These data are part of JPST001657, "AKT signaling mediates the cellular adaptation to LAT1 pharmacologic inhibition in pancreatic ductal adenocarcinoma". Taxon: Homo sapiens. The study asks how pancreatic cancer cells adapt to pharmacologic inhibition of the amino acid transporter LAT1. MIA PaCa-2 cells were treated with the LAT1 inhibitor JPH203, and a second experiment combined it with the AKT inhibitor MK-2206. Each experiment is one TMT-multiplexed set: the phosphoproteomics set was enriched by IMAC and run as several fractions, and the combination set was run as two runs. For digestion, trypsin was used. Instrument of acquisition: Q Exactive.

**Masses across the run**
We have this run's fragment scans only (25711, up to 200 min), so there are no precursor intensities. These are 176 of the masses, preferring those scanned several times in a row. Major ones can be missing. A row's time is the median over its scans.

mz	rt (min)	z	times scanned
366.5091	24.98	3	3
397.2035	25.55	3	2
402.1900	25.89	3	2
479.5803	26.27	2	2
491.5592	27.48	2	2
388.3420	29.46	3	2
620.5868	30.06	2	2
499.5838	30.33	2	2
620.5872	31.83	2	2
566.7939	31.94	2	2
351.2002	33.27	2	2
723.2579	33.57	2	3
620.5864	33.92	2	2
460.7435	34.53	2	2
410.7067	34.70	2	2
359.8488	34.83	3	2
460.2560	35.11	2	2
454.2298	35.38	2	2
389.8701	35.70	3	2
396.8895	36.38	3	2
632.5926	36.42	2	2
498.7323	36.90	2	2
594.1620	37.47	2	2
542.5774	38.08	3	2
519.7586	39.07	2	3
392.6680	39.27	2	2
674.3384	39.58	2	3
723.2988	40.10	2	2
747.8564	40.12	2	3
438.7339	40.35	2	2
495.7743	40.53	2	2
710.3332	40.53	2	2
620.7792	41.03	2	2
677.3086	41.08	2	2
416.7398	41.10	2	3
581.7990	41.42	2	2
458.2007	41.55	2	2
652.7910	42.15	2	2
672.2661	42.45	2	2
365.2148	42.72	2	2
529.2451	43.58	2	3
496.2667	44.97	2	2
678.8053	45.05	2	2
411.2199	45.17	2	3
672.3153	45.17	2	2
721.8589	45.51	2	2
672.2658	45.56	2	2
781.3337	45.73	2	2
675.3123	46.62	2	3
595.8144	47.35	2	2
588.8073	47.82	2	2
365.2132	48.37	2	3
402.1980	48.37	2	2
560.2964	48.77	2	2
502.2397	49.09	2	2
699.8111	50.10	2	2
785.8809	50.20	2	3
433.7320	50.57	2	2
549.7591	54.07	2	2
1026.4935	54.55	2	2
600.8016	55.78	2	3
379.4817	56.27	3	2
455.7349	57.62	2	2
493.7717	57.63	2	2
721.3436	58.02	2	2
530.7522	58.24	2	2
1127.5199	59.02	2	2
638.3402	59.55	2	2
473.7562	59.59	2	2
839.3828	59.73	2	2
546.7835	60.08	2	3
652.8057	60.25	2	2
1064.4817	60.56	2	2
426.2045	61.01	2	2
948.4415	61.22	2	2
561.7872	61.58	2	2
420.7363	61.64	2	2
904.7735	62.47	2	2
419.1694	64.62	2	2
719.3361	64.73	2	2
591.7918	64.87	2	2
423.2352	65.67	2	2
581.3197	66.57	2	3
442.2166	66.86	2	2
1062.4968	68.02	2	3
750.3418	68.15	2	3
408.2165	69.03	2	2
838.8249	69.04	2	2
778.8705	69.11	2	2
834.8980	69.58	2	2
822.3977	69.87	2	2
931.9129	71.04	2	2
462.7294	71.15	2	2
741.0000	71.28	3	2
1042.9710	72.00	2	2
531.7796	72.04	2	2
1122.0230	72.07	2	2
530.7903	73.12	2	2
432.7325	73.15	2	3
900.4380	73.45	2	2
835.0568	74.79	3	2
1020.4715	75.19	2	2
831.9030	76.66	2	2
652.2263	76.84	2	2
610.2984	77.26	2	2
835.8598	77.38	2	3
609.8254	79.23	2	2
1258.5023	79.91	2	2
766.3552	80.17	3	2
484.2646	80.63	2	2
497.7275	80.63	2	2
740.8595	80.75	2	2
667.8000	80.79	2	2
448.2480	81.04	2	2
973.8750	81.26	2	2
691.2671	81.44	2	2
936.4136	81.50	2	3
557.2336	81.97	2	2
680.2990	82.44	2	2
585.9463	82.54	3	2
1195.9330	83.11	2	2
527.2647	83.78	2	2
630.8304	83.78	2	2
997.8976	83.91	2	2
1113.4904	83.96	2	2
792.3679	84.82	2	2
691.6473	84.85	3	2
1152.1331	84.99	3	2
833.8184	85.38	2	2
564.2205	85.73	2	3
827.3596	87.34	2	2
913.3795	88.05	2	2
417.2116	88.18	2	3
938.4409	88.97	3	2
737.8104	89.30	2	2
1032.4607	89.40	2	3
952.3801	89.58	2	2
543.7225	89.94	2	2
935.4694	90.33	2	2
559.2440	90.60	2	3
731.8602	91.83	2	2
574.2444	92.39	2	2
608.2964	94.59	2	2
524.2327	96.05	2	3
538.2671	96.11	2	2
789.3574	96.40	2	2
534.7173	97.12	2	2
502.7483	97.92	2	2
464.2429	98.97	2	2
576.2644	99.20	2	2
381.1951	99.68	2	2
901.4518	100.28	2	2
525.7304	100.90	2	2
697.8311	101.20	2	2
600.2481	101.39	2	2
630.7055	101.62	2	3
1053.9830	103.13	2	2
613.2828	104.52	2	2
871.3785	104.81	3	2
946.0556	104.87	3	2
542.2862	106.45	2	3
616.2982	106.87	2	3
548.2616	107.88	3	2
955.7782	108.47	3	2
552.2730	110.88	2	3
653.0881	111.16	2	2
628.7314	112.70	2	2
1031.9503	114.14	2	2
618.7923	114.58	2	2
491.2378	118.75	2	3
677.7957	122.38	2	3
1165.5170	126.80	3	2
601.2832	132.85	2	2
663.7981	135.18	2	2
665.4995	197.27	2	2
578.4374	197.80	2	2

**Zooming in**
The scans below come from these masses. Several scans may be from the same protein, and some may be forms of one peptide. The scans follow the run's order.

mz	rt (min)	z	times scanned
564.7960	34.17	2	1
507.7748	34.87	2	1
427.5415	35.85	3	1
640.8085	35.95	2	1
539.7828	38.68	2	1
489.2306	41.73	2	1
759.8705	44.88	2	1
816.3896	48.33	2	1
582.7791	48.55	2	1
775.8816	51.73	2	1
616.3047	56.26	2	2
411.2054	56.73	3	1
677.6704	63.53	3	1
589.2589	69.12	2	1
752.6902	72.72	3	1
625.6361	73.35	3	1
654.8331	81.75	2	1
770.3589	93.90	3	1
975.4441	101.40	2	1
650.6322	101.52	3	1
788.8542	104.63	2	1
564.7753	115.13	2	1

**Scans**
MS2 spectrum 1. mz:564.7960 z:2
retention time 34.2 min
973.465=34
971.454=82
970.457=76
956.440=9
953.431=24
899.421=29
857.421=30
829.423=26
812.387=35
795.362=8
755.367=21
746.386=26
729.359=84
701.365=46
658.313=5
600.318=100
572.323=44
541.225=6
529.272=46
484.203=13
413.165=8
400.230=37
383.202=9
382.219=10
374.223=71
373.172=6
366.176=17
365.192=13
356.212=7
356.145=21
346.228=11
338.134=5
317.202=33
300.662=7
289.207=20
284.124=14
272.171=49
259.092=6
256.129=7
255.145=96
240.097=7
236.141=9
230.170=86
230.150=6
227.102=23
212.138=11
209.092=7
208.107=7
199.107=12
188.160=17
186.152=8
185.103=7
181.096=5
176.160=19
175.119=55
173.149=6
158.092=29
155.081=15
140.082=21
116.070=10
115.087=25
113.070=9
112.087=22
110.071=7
Assignments:
- 175.119: y1
- 272.171: y2
- 400.230: y3
- 529.272: y4
- 658.313: y5
- 755.367: y6
- 812.387: y7
- 317.202: b1
- 374.223: b2
- 600.318: b4
- 729.359: b5
- 857.421: b6
- 158.092: y1-NH3
- 255.145: y2-NH3
- 382.219: y3-H2O
- 383.202: y3-NH3
- 795.362: y7-NH3
- 356.212: b2-H2O
- 289.207: a1
- 346.228: a2
- 572.323: a4
- 701.365: a5
- 829.423: a6
- 155.081: GP internal
- 199.107: PE-CO internal
- 209.092: PE-H2O internal
- 227.102: PE internal
- 259.092: EE internal
- 284.124: GPE internal
- 338.134: PEE-H2O internal
- 356.145: PEE internal
- 413.165: GPEE internal
- 484.203: PEEQ internal
- 112.087: imm(R-NH3)
- 230.170: cleaved tag
Hits:
- (+229.16)-SGPEEQPR	0.99

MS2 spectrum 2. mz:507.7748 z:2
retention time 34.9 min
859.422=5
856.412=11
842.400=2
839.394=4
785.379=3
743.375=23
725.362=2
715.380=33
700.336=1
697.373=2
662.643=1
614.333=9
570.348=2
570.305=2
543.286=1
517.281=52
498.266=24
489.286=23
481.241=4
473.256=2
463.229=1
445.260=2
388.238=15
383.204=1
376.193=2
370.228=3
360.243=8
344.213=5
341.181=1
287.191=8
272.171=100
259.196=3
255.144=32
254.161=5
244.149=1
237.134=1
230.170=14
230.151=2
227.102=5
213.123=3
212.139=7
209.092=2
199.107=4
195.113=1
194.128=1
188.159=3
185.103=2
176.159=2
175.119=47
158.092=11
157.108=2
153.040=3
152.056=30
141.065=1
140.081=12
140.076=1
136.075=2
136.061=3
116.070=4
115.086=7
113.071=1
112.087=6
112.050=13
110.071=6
Assignments:
- 175.119: y1
- 272.171: y2
- 498.266: y4
- 287.191: b1
- 388.238: b2
- 517.281: b3
- 614.333: b4
- 743.375: b5
- 157.108: y1-H2O
- 158.092: y1-NH3
- 254.161: y2-H2O
- 255.144: y2-NH3
- 383.204: y3-H2O
- 481.241: y4-NH3
- 370.228: b2-H2O
- 725.362: b5-H2O
- 259.196: a1
- 360.243: a2
- 489.286: a3
- 715.380: a5
- 199.107: EP-CO internal
- 209.092: EP-H2O internal
- 227.102: EP internal
- 112.087: imm(R-NH3)
- 230.170: cleaved tag
Hits:
- (+229.16)-GTEPEPR	0.99

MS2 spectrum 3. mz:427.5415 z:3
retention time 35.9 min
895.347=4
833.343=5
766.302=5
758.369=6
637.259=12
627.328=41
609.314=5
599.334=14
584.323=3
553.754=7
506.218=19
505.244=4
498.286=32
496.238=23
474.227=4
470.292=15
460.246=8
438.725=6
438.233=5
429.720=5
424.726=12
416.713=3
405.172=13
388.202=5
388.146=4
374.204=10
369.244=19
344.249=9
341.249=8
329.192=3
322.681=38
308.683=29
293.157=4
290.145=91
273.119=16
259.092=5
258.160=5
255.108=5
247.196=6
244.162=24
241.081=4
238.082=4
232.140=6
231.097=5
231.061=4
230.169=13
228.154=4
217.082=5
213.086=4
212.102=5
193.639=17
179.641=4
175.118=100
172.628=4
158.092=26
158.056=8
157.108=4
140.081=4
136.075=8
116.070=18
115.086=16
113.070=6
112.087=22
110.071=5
Assignments:
- 175.118: y1
- 290.145: y2
- 405.172: y3
- 506.218: y4
- 637.259: y5
- 766.302: y6
- 895.347: y7
- 193.639: b1^2
- 258.160: b2^2
- 322.681: b3^2
- 388.202: b4^2
- 438.725: b5^2
- 496.238: b6^2
- 553.754: b7^2
- 157.108: y1-H2O
- 158.092: y1-NH3
- 273.119: y2-NH3
- 388.146: y3-NH3
- 498.286: b2-NH3
- 627.328: b3-NH3
- 758.369: b4-NH3
- 429.720: b5-H2O^2
- 217.082: TD internal
- 231.061: DD internal
- 231.097: EE-CO internal
- 241.081: EE-H2O internal
- 259.092: EE internal
- 112.087: imm(R-NH3)
- 230.169: cleaved tag
Hits:
- (+229.16)-REEMTDDR	0.99

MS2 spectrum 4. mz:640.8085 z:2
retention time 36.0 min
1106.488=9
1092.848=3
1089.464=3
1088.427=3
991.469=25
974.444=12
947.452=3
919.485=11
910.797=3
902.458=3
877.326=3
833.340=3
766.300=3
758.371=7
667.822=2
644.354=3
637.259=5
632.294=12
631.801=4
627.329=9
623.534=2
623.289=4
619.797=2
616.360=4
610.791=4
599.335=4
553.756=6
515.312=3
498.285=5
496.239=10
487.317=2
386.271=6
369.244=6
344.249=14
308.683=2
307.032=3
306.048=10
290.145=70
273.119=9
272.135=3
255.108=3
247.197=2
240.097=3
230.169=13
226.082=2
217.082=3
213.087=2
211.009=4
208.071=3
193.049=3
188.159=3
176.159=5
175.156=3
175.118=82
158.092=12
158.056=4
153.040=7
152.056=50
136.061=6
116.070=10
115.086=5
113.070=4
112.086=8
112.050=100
Same neutral mass as scan 3, in a different charge state and at about the same time. Shared peaks include that scan's b6^2, b7^2, y1, y2, y5 and y6.
Assignments:
- 175.118: y1
- 290.145: y2
- 637.259: y5
- 766.300: y6
- 386.271: b1
- 515.312: b2
- 644.354: b3
- 991.469: b6
- 496.239: b6^2
- 1106.488: b7
- 553.756: b7^2
- 158.092: y1-NH3
- 272.135: y2-H2O
- 273.119: y2-NH3
- 877.326: y7-H2O
- 498.285: b2-NH3
- 627.329: b3-NH3
- 758.371: b4-NH3
- 974.444: b6-NH3
- 1089.464: b7-NH3
- 487.317: a2
- 616.360: a3
- 631.801: p-H2O^2
- 632.294: p-NH3^2
- 217.082: TD internal
- 112.086: imm(R-NH3)
- 230.169: cleaved tag
Hits:
- (+229.16)-REEMTDDR	0.95

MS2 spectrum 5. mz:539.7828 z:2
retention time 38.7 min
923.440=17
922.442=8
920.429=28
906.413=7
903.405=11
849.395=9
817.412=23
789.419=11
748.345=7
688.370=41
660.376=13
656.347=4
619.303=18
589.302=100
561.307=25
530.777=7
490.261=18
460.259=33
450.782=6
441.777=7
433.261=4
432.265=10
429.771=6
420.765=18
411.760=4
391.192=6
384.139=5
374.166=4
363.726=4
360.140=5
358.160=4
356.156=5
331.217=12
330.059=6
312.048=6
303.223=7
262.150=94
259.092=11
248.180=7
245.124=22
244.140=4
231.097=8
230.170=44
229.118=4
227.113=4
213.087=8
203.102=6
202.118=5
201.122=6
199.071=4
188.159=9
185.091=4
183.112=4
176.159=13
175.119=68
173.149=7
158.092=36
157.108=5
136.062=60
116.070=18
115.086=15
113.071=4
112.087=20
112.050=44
Assignments:
- 175.119: y1
- 262.150: y2
- 391.192: y3
- 490.261: y4
- 619.303: y5
- 748.345: y6
- 331.217: b1
- 460.259: b2
- 589.302: b3
- 688.370: b4
- 817.412: b5
- 157.108: y1-H2O
- 158.092: y1-NH3
- 244.140: y2-H2O
- 245.124: y2-NH3
- 374.166: y3-NH3
- 303.223: a1
- 432.265: a2
- 561.307: a3
- 660.376: a4
- 789.419: a5
- 530.777: p-H2O^2
- 201.122: EV-CO internal
- 229.118: EV internal
- 231.097: EE-CO internal
- 259.092: EE internal
- 358.160: EEV internal
- 112.087: imm(R-NH3)
- 230.170: cleaved tag
Hits:
- (+229.16)-TEEVESR	0.99

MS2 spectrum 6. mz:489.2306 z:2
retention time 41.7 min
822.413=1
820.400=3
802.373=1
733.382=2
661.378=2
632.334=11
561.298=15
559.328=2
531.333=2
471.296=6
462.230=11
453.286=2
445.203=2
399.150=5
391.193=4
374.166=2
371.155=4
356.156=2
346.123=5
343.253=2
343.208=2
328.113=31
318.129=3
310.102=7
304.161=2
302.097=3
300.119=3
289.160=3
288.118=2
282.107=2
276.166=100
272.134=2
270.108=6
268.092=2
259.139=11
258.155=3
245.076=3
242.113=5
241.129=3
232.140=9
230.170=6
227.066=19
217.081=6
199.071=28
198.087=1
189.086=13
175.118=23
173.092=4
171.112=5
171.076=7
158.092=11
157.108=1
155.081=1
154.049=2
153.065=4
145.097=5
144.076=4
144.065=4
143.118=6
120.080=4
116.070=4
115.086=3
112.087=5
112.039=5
Assignments:
- 175.118: y1
- 276.166: y2
- 391.193: y3
- 462.230: y4
- 561.298: y5
- 632.334: y6
- 733.382: y7
- 245.076: b2
- 346.123: b3
- 157.108: y1-H2O
- 158.092: y1-NH3
- 258.155: y2-H2O
- 259.139: y2-NH3
- 374.166: y3-NH3
- 445.203: y4-NH3
- 227.066: b2-H2O
- 328.113: b3-H2O
- 399.150: b4-H2O
- 217.081: a2
- 318.129: a3
- 143.118: AV-CO internal
- 145.097: TA-CO internal
- 155.081: TA-H2O internal
- 171.112: AV internal
- 173.092: TA internal
- 270.108: DTA-H2O internal
- 288.118: DTA internal
- 112.087: imm(R-NH3)
Hits:
- (+42.01)-SDTAVADTR	0.99

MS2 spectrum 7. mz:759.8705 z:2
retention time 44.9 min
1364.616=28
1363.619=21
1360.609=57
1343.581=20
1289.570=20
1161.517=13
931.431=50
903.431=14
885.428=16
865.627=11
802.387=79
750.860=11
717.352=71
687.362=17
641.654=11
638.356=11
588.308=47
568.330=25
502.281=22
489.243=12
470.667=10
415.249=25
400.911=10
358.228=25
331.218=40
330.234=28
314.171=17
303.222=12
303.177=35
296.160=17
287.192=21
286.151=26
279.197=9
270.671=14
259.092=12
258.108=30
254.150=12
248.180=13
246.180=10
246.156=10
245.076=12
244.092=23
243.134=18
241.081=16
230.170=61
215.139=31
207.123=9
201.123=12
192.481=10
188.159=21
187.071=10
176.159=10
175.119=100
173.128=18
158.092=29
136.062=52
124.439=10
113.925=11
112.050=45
Assignments:
- 175.119: y1
- 246.156: y2
- 303.177: y3
- 489.243: y5
- 588.308: y6
- 717.352: y7
- 1161.517: y13
- 287.192: b1
- 358.228: b2
- 415.249: b3
- 502.281: b4
- 687.362: b7
- 802.387: b8
- 931.431: b9
- 158.092: y1-NH3
- 286.151: y3-NH3
- 330.234: a2
- 903.431: a9
- 750.860: p-H2O^2
- 187.071: AD internal
- 244.092: GAD internal
- 245.076: DE internal
- 258.108: EGA internal
- 230.170: cleaved tag
Hits:
- (+229.16)-GAGSGGADEVGEGAR	0.99

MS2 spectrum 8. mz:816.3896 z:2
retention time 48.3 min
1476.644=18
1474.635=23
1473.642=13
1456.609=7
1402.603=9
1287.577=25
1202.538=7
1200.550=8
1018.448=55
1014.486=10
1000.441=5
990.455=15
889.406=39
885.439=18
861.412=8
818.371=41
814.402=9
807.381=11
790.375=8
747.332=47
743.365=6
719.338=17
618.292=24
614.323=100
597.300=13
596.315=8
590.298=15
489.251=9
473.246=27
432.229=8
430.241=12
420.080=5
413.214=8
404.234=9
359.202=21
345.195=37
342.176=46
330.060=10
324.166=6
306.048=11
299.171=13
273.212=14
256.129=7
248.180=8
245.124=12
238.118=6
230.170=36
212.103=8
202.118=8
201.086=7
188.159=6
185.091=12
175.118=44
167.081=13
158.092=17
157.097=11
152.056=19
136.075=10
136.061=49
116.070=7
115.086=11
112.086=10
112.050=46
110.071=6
Assignments:
- 175.118: y1
- 359.202: y3
- 430.241: y4
- 614.323: y6
- 743.365: y7
- 814.402: y8
- 885.439: y9
- 1014.486: y10
- 1200.550: y12
- 1287.577: y13
- 345.195: b1
- 432.229: b2
- 489.251: b3
- 618.292: b4
- 747.332: b5
- 818.371: b6
- 889.406: b7
- 1018.448: b8
- 1202.538: b10
- 158.092: y1-NH3
- 245.124: y2-NH3
- 342.176: y3-NH3
- 413.214: y4-NH3
- 596.315: y6-H2O
- 597.300: y6-NH3
- 1000.441: b8-H2O
- 404.234: a2
- 590.298: a4
- 719.338: a5
- 790.375: a6
- 861.412: a7
- 990.455: a8
- 807.381: p-H2O^2
- 157.097: PS-CO internal
- 167.081: PS-H2O internal
- 185.091: PS internal
- 201.086: EA internal
- 238.118: PSA-H2O internal
- 256.129: PSA internal
- 112.086: imm(R-NH3)
- 230.170: cleaved tag
Hits:
- (+229.16)-DSGEEAAEPSAPSR	0.99

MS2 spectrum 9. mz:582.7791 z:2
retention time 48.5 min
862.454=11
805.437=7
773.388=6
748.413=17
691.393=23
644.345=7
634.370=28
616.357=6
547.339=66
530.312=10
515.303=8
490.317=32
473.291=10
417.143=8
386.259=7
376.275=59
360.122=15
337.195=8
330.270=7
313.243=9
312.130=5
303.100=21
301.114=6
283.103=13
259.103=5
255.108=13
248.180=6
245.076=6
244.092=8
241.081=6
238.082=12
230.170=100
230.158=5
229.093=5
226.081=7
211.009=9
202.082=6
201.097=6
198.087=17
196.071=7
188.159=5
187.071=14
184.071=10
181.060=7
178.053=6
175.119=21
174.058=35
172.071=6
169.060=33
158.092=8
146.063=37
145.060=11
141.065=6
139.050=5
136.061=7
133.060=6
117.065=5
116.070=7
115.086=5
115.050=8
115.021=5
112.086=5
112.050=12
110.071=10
Assignments:
- 376.275: y1
- 490.317: y2
- 547.339: y3
- 634.370: y4
- 691.393: y5
- 748.413: y6
- 805.437: y7
- 862.454: y8
- 174.058: b1
- 303.100: b2
- 360.122: b3
- 417.143: b4
- 473.291: y2-NH3
- 530.312: y3-NH3
- 616.357: y4-H2O
- 337.195: y5-H2O^2
- 146.063: a1
- 115.050: GG internal
- 117.065: GS-CO internal
- 145.060: GS internal
- 169.060: EG-H2O internal
- 172.071: GN internal
- 184.071: GGS-H2O internal
- 187.071: EG internal
- 202.082: GGS internal
- 226.081: EGG-H2O internal
- 229.093: GGGG internal
- 244.092: EGG internal
- 259.103: SGN internal
- 301.114: EGGG internal
- 230.170: cleaved tag
Hits:
- (+42.01)-MEGGGGSGNK(+229.16)	0.99

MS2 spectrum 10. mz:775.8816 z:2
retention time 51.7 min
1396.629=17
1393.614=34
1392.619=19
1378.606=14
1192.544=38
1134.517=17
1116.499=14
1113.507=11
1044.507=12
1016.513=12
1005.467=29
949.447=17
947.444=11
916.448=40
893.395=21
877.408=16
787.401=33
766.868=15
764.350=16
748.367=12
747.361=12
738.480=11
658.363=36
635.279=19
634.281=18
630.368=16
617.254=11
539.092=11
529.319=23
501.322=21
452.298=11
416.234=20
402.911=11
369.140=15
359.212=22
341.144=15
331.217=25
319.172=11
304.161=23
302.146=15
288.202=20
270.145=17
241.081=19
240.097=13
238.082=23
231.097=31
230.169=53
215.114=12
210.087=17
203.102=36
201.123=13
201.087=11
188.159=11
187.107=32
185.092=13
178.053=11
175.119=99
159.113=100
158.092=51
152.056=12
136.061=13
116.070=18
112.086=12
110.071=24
Assignments:
- 175.119: y1
- 319.172: y3
- 764.350: y7
- 893.395: y8
- 1192.544: y11
- 359.212: b1
- 416.234: b2
- 529.319: b3
- 658.363: b4
- 787.401: b5
- 916.448: b6
- 1044.507: b7
- 158.092: y1-NH3
- 215.114: y2-NH3
- 302.146: y3-NH3
- 331.217: a1
- 501.322: a3
- 630.368: a4
- 1016.513: a7
- 766.868: p-H2O^2
- 112.086: imm(R-NH3)
- 230.169: cleaved tag
Hits:
- (+229.16)-EGLEEEQSTSGR	0.99

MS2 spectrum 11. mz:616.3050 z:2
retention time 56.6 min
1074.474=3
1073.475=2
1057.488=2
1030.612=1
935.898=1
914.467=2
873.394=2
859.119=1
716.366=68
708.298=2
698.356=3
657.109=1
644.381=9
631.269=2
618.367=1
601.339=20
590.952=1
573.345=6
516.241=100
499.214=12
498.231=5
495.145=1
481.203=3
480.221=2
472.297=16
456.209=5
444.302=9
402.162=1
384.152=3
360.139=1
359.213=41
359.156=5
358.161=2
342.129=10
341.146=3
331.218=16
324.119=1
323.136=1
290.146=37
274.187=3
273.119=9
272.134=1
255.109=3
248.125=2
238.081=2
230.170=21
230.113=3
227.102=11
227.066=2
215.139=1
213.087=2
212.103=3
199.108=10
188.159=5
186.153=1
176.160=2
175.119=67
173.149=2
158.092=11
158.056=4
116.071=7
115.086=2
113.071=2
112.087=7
Assignments:
- 175.119: y1
- 290.146: y2
- 516.241: y4
- 631.269: y5
- 873.394: y7
- 359.213: b1
- 472.297: b2
- 601.339: b3
- 716.366: b4
- 1057.488: b7
- 158.092: y1-NH3
- 272.134: y2-H2O
- 273.119: y2-NH3
- 402.162: y3-NH3
- 498.231: y4-H2O
- 499.214: y4-NH3
- 698.356: b4-H2O
- 331.218: a1
- 444.302: a2
- 573.345: a3
- 199.108: PE-CO internal
- 213.087: DP internal
- 227.102: PE internal
- 324.119: EDP-H2O internal
- 342.129: EDP internal
- 358.161: IED internal
- 112.087: imm(R-NH3)
- 230.170: cleaved tag
Hits:
- (+229.16)-EIEDPEDR	0.99

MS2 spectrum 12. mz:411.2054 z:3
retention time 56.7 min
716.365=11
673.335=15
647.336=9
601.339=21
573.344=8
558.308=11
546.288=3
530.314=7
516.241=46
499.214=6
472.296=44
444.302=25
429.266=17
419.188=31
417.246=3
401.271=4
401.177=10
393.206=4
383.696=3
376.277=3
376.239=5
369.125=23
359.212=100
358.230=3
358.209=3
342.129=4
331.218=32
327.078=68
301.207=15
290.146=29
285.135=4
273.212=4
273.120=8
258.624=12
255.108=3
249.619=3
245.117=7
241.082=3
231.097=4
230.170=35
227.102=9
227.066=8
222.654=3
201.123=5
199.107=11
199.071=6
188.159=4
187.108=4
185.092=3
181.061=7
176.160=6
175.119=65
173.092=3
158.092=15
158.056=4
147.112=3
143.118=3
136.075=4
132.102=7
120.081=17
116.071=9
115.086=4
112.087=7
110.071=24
The same neutral mass as scan 11, at another charge and at about the same time. Recurring here: scan 11's b1, b2, b3, b4, y1, y2 and y4.
Assignments:
- 175.119: y1
- 290.146: y2
- 419.188: y3
- 516.241: y4
- 258.624: y4^2
- 359.212: b1
- 472.296: b2
- 601.339: b3
- 716.365: b4
- 158.092: y1-NH3
- 273.120: y2-NH3
- 401.177: y3-H2O
- 499.214: y4-NH3
- 249.619: y4-H2O^2
- 331.218: a1
- 444.302: a2
- 573.344: a3
- 199.107: PE-CO internal
- 227.102: PE internal
- 342.129: EDP internal
- 112.087: imm(R-NH3)
- 230.170: cleaved tag
Hits:
- (+229.16)-EIEDPEDR	0.99

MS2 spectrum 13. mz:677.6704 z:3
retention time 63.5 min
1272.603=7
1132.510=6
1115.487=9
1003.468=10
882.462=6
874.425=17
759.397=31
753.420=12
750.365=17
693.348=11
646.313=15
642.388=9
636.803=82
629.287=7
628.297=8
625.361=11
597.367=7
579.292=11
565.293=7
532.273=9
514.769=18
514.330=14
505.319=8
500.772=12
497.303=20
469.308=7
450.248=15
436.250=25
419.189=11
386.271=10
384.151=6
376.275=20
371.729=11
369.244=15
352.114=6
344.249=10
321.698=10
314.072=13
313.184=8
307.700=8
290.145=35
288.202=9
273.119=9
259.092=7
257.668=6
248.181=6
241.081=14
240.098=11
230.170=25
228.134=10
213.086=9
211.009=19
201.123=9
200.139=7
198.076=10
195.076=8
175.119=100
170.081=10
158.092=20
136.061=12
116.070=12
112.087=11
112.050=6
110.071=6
Assignments:
- 175.119: y1
- 290.145: y2
- 419.189: y3
- 532.273: y4
- 646.313: y5
- 759.397: y6
- 874.425: y7
- 1003.468: y8
- 1132.510: y9
- 386.271: b1
- 514.330: b2
- 257.668: b2^2
- 642.388: b3
- 321.698: b3^2
- 450.248: b5^2
- 514.769: b6^2
- 579.292: b7^2
- 1272.603: b8
- 636.803: b8^2
- 693.348: b9^2
- 750.365: b10^2
- 158.092: y1-NH3
- 273.119: y2-NH3
- 629.287: y5-NH3
- 1115.487: y9-NH3
- 497.303: b2-NH3
- 625.361: b3-NH3
- 313.184: b3-NH3^2
- 753.420: b4-NH3
- 882.462: b5-NH3
- 200.139: LN-CO internal
- 228.134: LN internal
- 241.081: EE-H2O internal
- 259.092: EE internal
- 112.087: imm(R-NH3)
- 230.170: cleaved tag
Hits:
- (+229.16)-RQQQEEEDLNLEDR	0.99

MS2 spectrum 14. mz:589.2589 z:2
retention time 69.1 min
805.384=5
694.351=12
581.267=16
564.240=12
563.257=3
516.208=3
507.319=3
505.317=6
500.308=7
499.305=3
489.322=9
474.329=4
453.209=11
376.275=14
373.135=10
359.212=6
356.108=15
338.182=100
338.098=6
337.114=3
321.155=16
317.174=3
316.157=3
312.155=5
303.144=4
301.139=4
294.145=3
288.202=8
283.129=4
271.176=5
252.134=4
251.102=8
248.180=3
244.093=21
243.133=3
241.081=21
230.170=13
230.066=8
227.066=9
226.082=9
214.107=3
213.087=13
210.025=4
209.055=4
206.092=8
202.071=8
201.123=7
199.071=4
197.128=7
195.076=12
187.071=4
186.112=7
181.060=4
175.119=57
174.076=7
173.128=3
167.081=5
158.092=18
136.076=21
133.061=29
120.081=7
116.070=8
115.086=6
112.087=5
Assignments: no ion series assigned
Hits: unassigned

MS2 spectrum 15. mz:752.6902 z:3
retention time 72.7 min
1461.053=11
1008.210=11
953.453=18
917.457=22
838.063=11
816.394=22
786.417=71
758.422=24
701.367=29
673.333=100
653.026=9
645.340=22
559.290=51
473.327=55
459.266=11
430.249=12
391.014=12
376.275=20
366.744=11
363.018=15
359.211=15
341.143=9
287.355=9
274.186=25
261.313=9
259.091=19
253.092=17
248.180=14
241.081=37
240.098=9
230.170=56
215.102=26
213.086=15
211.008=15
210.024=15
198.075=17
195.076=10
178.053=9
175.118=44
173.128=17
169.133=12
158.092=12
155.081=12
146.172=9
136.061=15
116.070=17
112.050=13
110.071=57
Assignments:
- 175.118: y1
- 274.186: y2
- 459.266: y4
- 701.367: y6
- 816.394: y7
- 953.453: y8
- 359.211: b1
- 430.249: b2
- 559.290: b3
- 673.333: b4
- 786.417: b5
- 917.457: b6
- 158.092: y1-NH3
- 645.340: a4
- 758.422: a5
- 241.081: EE-H2O internal
- 253.092: HD internal
- 259.091: EE internal
- 110.071: imm(H)
- 230.170: cleaved tag
Hits:
- (+229.16)-EAENLMQEEHDNQANVR	0.99

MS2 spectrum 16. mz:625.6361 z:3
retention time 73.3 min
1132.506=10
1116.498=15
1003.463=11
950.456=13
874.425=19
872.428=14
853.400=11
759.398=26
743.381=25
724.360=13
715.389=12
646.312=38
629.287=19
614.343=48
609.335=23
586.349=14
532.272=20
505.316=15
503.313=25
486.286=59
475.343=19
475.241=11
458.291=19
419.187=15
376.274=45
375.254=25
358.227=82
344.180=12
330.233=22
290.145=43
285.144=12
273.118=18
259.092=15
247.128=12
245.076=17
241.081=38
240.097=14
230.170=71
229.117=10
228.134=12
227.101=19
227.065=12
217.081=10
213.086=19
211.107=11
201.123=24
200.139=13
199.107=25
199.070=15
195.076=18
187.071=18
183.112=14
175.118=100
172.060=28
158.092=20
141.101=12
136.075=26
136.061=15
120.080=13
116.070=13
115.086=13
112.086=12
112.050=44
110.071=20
Against scan 13, this peptide measures about 156.10 Da lighter. The peaks in common include scan 13's y2, y3, y4, y5, y6, y7, y8 and y9. Shifted by that mass: that scan's b2 to 358.227 (b1 here), b3 to 486.286 (b2 here), b8 to 1116.498 (b7 here).
Assignments:
- 175.118: y1
- 290.145: y2
- 419.187: y3
- 532.272: y4
- 646.312: y5
- 759.398: y6
- 874.425: y7
- 1003.463: y8
- 1132.506: y9
- 358.227: b1
- 486.286: b2
- 614.343: b3
- 743.381: b4
- 872.428: b5
- 1116.498: b7
- 158.092: y1-NH3
- 273.118: y2-NH3
- 629.287: y5-NH3
- 330.233: a1
- 458.291: a2
- 586.349: a3
- 715.389: a4
- 200.139: LN-CO internal
- 201.123: DL-CO internal
- 217.081: ED-CO internal
- 227.065: ED-H2O internal
- 228.134: LN internal
- 229.117: DL internal
- 241.081: EE-H2O internal
- 245.076: ED internal
- 259.092: EE internal
- 112.086: imm(R-NH3)
- 230.170: cleaved tag
Hits:
- (+229.16)-QQQEEEDLNLEDR	0.99

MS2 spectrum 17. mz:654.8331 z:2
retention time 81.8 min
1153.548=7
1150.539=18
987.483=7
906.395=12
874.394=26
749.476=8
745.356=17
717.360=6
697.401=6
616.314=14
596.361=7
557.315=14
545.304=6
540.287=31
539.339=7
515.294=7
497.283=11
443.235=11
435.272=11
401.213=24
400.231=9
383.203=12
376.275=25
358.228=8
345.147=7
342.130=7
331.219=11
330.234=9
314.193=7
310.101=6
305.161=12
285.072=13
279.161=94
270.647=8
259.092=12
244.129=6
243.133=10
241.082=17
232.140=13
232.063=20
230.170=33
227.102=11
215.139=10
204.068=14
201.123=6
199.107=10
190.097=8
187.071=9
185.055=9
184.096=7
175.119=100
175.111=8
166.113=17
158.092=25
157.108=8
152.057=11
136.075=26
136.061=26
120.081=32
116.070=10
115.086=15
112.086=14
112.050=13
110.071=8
Assignments:
- 175.119: y1
- 435.272: y3
- 358.228: b1
- 616.314: b3
- 745.356: b4
- 874.394: b5
- 987.483: b6
- 157.108: y1-H2O
- 158.092: y1-NH3
- 305.161: y2-NH3
- 330.234: a1
- 717.360: a4
- 112.086: imm(R-NH3)
- 120.081: imm(F)
- 230.170: cleaved tag
Hits:
- (+229.16)-QEEEELFR	0.80

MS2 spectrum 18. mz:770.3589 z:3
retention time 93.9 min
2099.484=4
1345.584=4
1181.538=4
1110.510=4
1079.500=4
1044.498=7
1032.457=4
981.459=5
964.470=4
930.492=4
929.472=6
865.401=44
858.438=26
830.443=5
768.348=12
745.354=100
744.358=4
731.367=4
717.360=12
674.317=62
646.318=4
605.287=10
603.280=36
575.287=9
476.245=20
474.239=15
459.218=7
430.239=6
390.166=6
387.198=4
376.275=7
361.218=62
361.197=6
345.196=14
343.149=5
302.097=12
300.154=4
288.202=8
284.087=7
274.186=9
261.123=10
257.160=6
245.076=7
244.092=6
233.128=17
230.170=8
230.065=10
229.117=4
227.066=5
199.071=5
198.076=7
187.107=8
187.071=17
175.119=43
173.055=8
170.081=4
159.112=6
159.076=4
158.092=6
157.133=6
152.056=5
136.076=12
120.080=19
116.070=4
Assignments:
- 175.119: y1
- 274.186: y2
- 361.218: y3
- 476.245: y4
- 605.287: y5
- 768.348: y6
- 865.401: y7
- 964.470: y8
- 1079.500: y9
- 345.196: b1
- 474.239: b2
- 603.280: b3
- 674.317: b4
- 745.354: b5
- 858.438: b6
- 929.472: b7
- 1044.498: b8
- 1345.584: b11
- 158.092: y1-NH3
- 257.160: y2-NH3
- 459.218: y4-NH3
- 575.287: a3
- 646.318: a4
- 717.360: a5
- 830.443: a6
- 159.076: AD-CO internal
- 159.112: SV-CO internal
- 173.055: DG internal
- 187.071: AD internal
- 187.107: SV internal
- 227.066: ED-H2O internal
- 233.128: PY-CO internal
- 244.092: ADG internal
- 245.076: ED internal
- 261.123: PY internal
- 284.087: DGE-H2O internal
- 300.154: LAD internal
- 302.097: DGE internal
- 390.166: PYE internal
- 136.076: imm(Y)
- 230.170: cleaved tag
Hits:
- (+229.16)-DEEAALADGEDVPYEN(+0.98)SVR	0.99

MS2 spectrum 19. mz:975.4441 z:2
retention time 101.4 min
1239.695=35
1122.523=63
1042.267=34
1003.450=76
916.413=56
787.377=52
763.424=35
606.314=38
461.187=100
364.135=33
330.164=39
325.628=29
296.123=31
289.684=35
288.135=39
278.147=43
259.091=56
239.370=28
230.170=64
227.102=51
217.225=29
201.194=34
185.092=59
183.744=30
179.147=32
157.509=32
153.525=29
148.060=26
Assignments:
- 148.060: y1
- 364.135: y3
- 461.187: y4
- 787.377: b6
- 916.413: b7
- 1003.450: b8
- 259.091: y2-H2O
- 230.170: cleaved tag
Hits:
- (+229.16)-EGEGGQESFPELPSEE	0.90

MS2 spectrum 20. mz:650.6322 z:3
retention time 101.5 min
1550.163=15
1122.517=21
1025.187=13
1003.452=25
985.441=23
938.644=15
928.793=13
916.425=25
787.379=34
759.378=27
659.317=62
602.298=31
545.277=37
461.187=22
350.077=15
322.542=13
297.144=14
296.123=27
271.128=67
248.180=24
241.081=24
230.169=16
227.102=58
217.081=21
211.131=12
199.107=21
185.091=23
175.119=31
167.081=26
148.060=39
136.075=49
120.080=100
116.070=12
The same neutral mass as scan 19, at another charge and at about the same time. Recurring here: scan 19's b6, b7, b8, y1 and y4.
Assignments:
- 148.060: y1
- 461.187: y4
- 545.277: b3
- 602.298: b4
- 659.317: b5
- 787.379: b6
- 916.425: b7
- 1003.452: b8
- 985.441: b8-H2O
- 759.378: a6
- 167.081: PS-H2O internal
- 185.091: PS internal
- 199.107: PE-CO internal
- 217.081: ES internal
- 227.102: PE internal
- 120.080: imm(F)
- 230.169: cleaved tag
Hits:
- (+229.16)-EGEGGQESFPELPSEE	0.99

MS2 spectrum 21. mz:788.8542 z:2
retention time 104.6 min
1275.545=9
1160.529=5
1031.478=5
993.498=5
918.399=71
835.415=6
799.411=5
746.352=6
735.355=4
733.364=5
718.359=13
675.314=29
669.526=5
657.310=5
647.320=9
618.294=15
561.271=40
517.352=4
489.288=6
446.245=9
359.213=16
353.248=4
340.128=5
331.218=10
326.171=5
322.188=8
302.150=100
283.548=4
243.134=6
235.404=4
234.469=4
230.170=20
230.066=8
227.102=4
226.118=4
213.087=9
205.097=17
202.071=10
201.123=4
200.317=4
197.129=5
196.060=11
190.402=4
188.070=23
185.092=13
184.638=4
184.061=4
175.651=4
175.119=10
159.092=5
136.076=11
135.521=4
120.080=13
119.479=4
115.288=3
Assignments:
- 205.097: y1
- 302.150: y2
- 359.213: b1
- 446.245: b2
- 561.271: b3
- 618.294: b4
- 675.314: b5
- 746.352: b6
- 918.399: b8
- 1031.478: b9
- 1160.529: b10
- 1275.545: b11
- 657.310: b5-H2O
- 331.218: a1
- 647.320: a5
- 718.359: a6
- 185.092: DP-CO internal
- 213.087: DP internal
- 243.134: LE internal
- 159.092: imm(W)
- 230.170: cleaved tag
Hits:
- (+229.16)-ESDGGAGDLEDPW	0.99

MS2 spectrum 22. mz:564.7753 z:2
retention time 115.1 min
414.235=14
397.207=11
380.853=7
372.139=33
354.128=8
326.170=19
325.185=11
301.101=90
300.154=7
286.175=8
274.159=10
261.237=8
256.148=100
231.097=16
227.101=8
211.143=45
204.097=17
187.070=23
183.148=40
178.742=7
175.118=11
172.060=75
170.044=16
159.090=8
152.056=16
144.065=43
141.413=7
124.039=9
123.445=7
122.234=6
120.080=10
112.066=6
Assignments: no ion series assigned
Hits: none found

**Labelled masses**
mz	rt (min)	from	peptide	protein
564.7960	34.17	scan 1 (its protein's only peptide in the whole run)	(+229.16)-SGPEEQPR	DMAC2 (rests on one peptide)
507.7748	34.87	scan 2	(+229.16)-GTEPEPR	MPST (or a close relative)
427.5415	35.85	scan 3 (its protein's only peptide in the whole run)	(+229.16)-REEMTDDR	NAA40 (rests on one peptide)
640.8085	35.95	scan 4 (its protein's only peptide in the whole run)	(+229.16)-REEMTDDR	NAA40 (rests on one peptide)
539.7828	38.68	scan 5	(+229.16)-TEEVESR	GPATCH4
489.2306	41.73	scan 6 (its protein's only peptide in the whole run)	(+42.01)-SDTAVADTR	SNX12 (rests on one peptide)
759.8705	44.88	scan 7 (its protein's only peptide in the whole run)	(+229.16)-GAGSGGADEVGEGAR	B3GNT9 (rests on one peptide)
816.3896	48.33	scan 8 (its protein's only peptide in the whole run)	(+229.16)-DSGEEAAEPSAPSR	NFKB2 (rests on one peptide)
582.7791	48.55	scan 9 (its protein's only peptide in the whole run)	(+42.01)-MEGGGGSGNK(+229.16)	TIMM23 (rests on one peptide)
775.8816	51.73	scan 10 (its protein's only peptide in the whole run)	(+229.16)-EGLEEEQSTSGR	ABCC10 (rests on one peptide)
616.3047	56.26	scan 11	(+229.16)-EIEDPEDR	CANX
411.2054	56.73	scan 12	(+229.16)-EIEDPEDR	CANX
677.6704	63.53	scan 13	(+229.16)-RQQQEEEDLNLEDR	GPATCH4
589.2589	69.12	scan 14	unassigned	-
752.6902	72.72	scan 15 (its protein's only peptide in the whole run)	(+229.16)-EAENLMQEEHDNQANVR	IFIT1 (rests on one peptide)
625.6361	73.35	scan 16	(+229.16)-QQQEEEDLNLEDR	GPATCH4
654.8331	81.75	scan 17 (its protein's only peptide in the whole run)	(+229.16)-QEEEELFR (uncertain)	GIGYF1, if the peptide is right (rests on one peptide)
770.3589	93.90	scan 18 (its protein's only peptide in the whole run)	(+229.16)-DEEAALADGEDVPYEN(+0.98)SVR	SMG1 (rests on one peptide)
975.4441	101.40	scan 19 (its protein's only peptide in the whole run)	(+229.16)-EGEGGQESFPELPSEE	NIBAN1 (rests on one peptide)
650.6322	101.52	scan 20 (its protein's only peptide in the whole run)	(+229.16)-EGEGGQESFPELPSEE	NIBAN1 (rests on one peptide)
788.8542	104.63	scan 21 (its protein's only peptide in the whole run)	(+229.16)-ESDGGAGDLEDPW	PPM1B (rests on one peptide)
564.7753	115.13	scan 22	unassigned	-

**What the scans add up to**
- Scans 5, 13 and 16: 3 peptides of G patch domain-containing protein 4 (GPATCH4, Q5T3I0). These scans cover residues 321-327 and 339-352 of its 446 residues.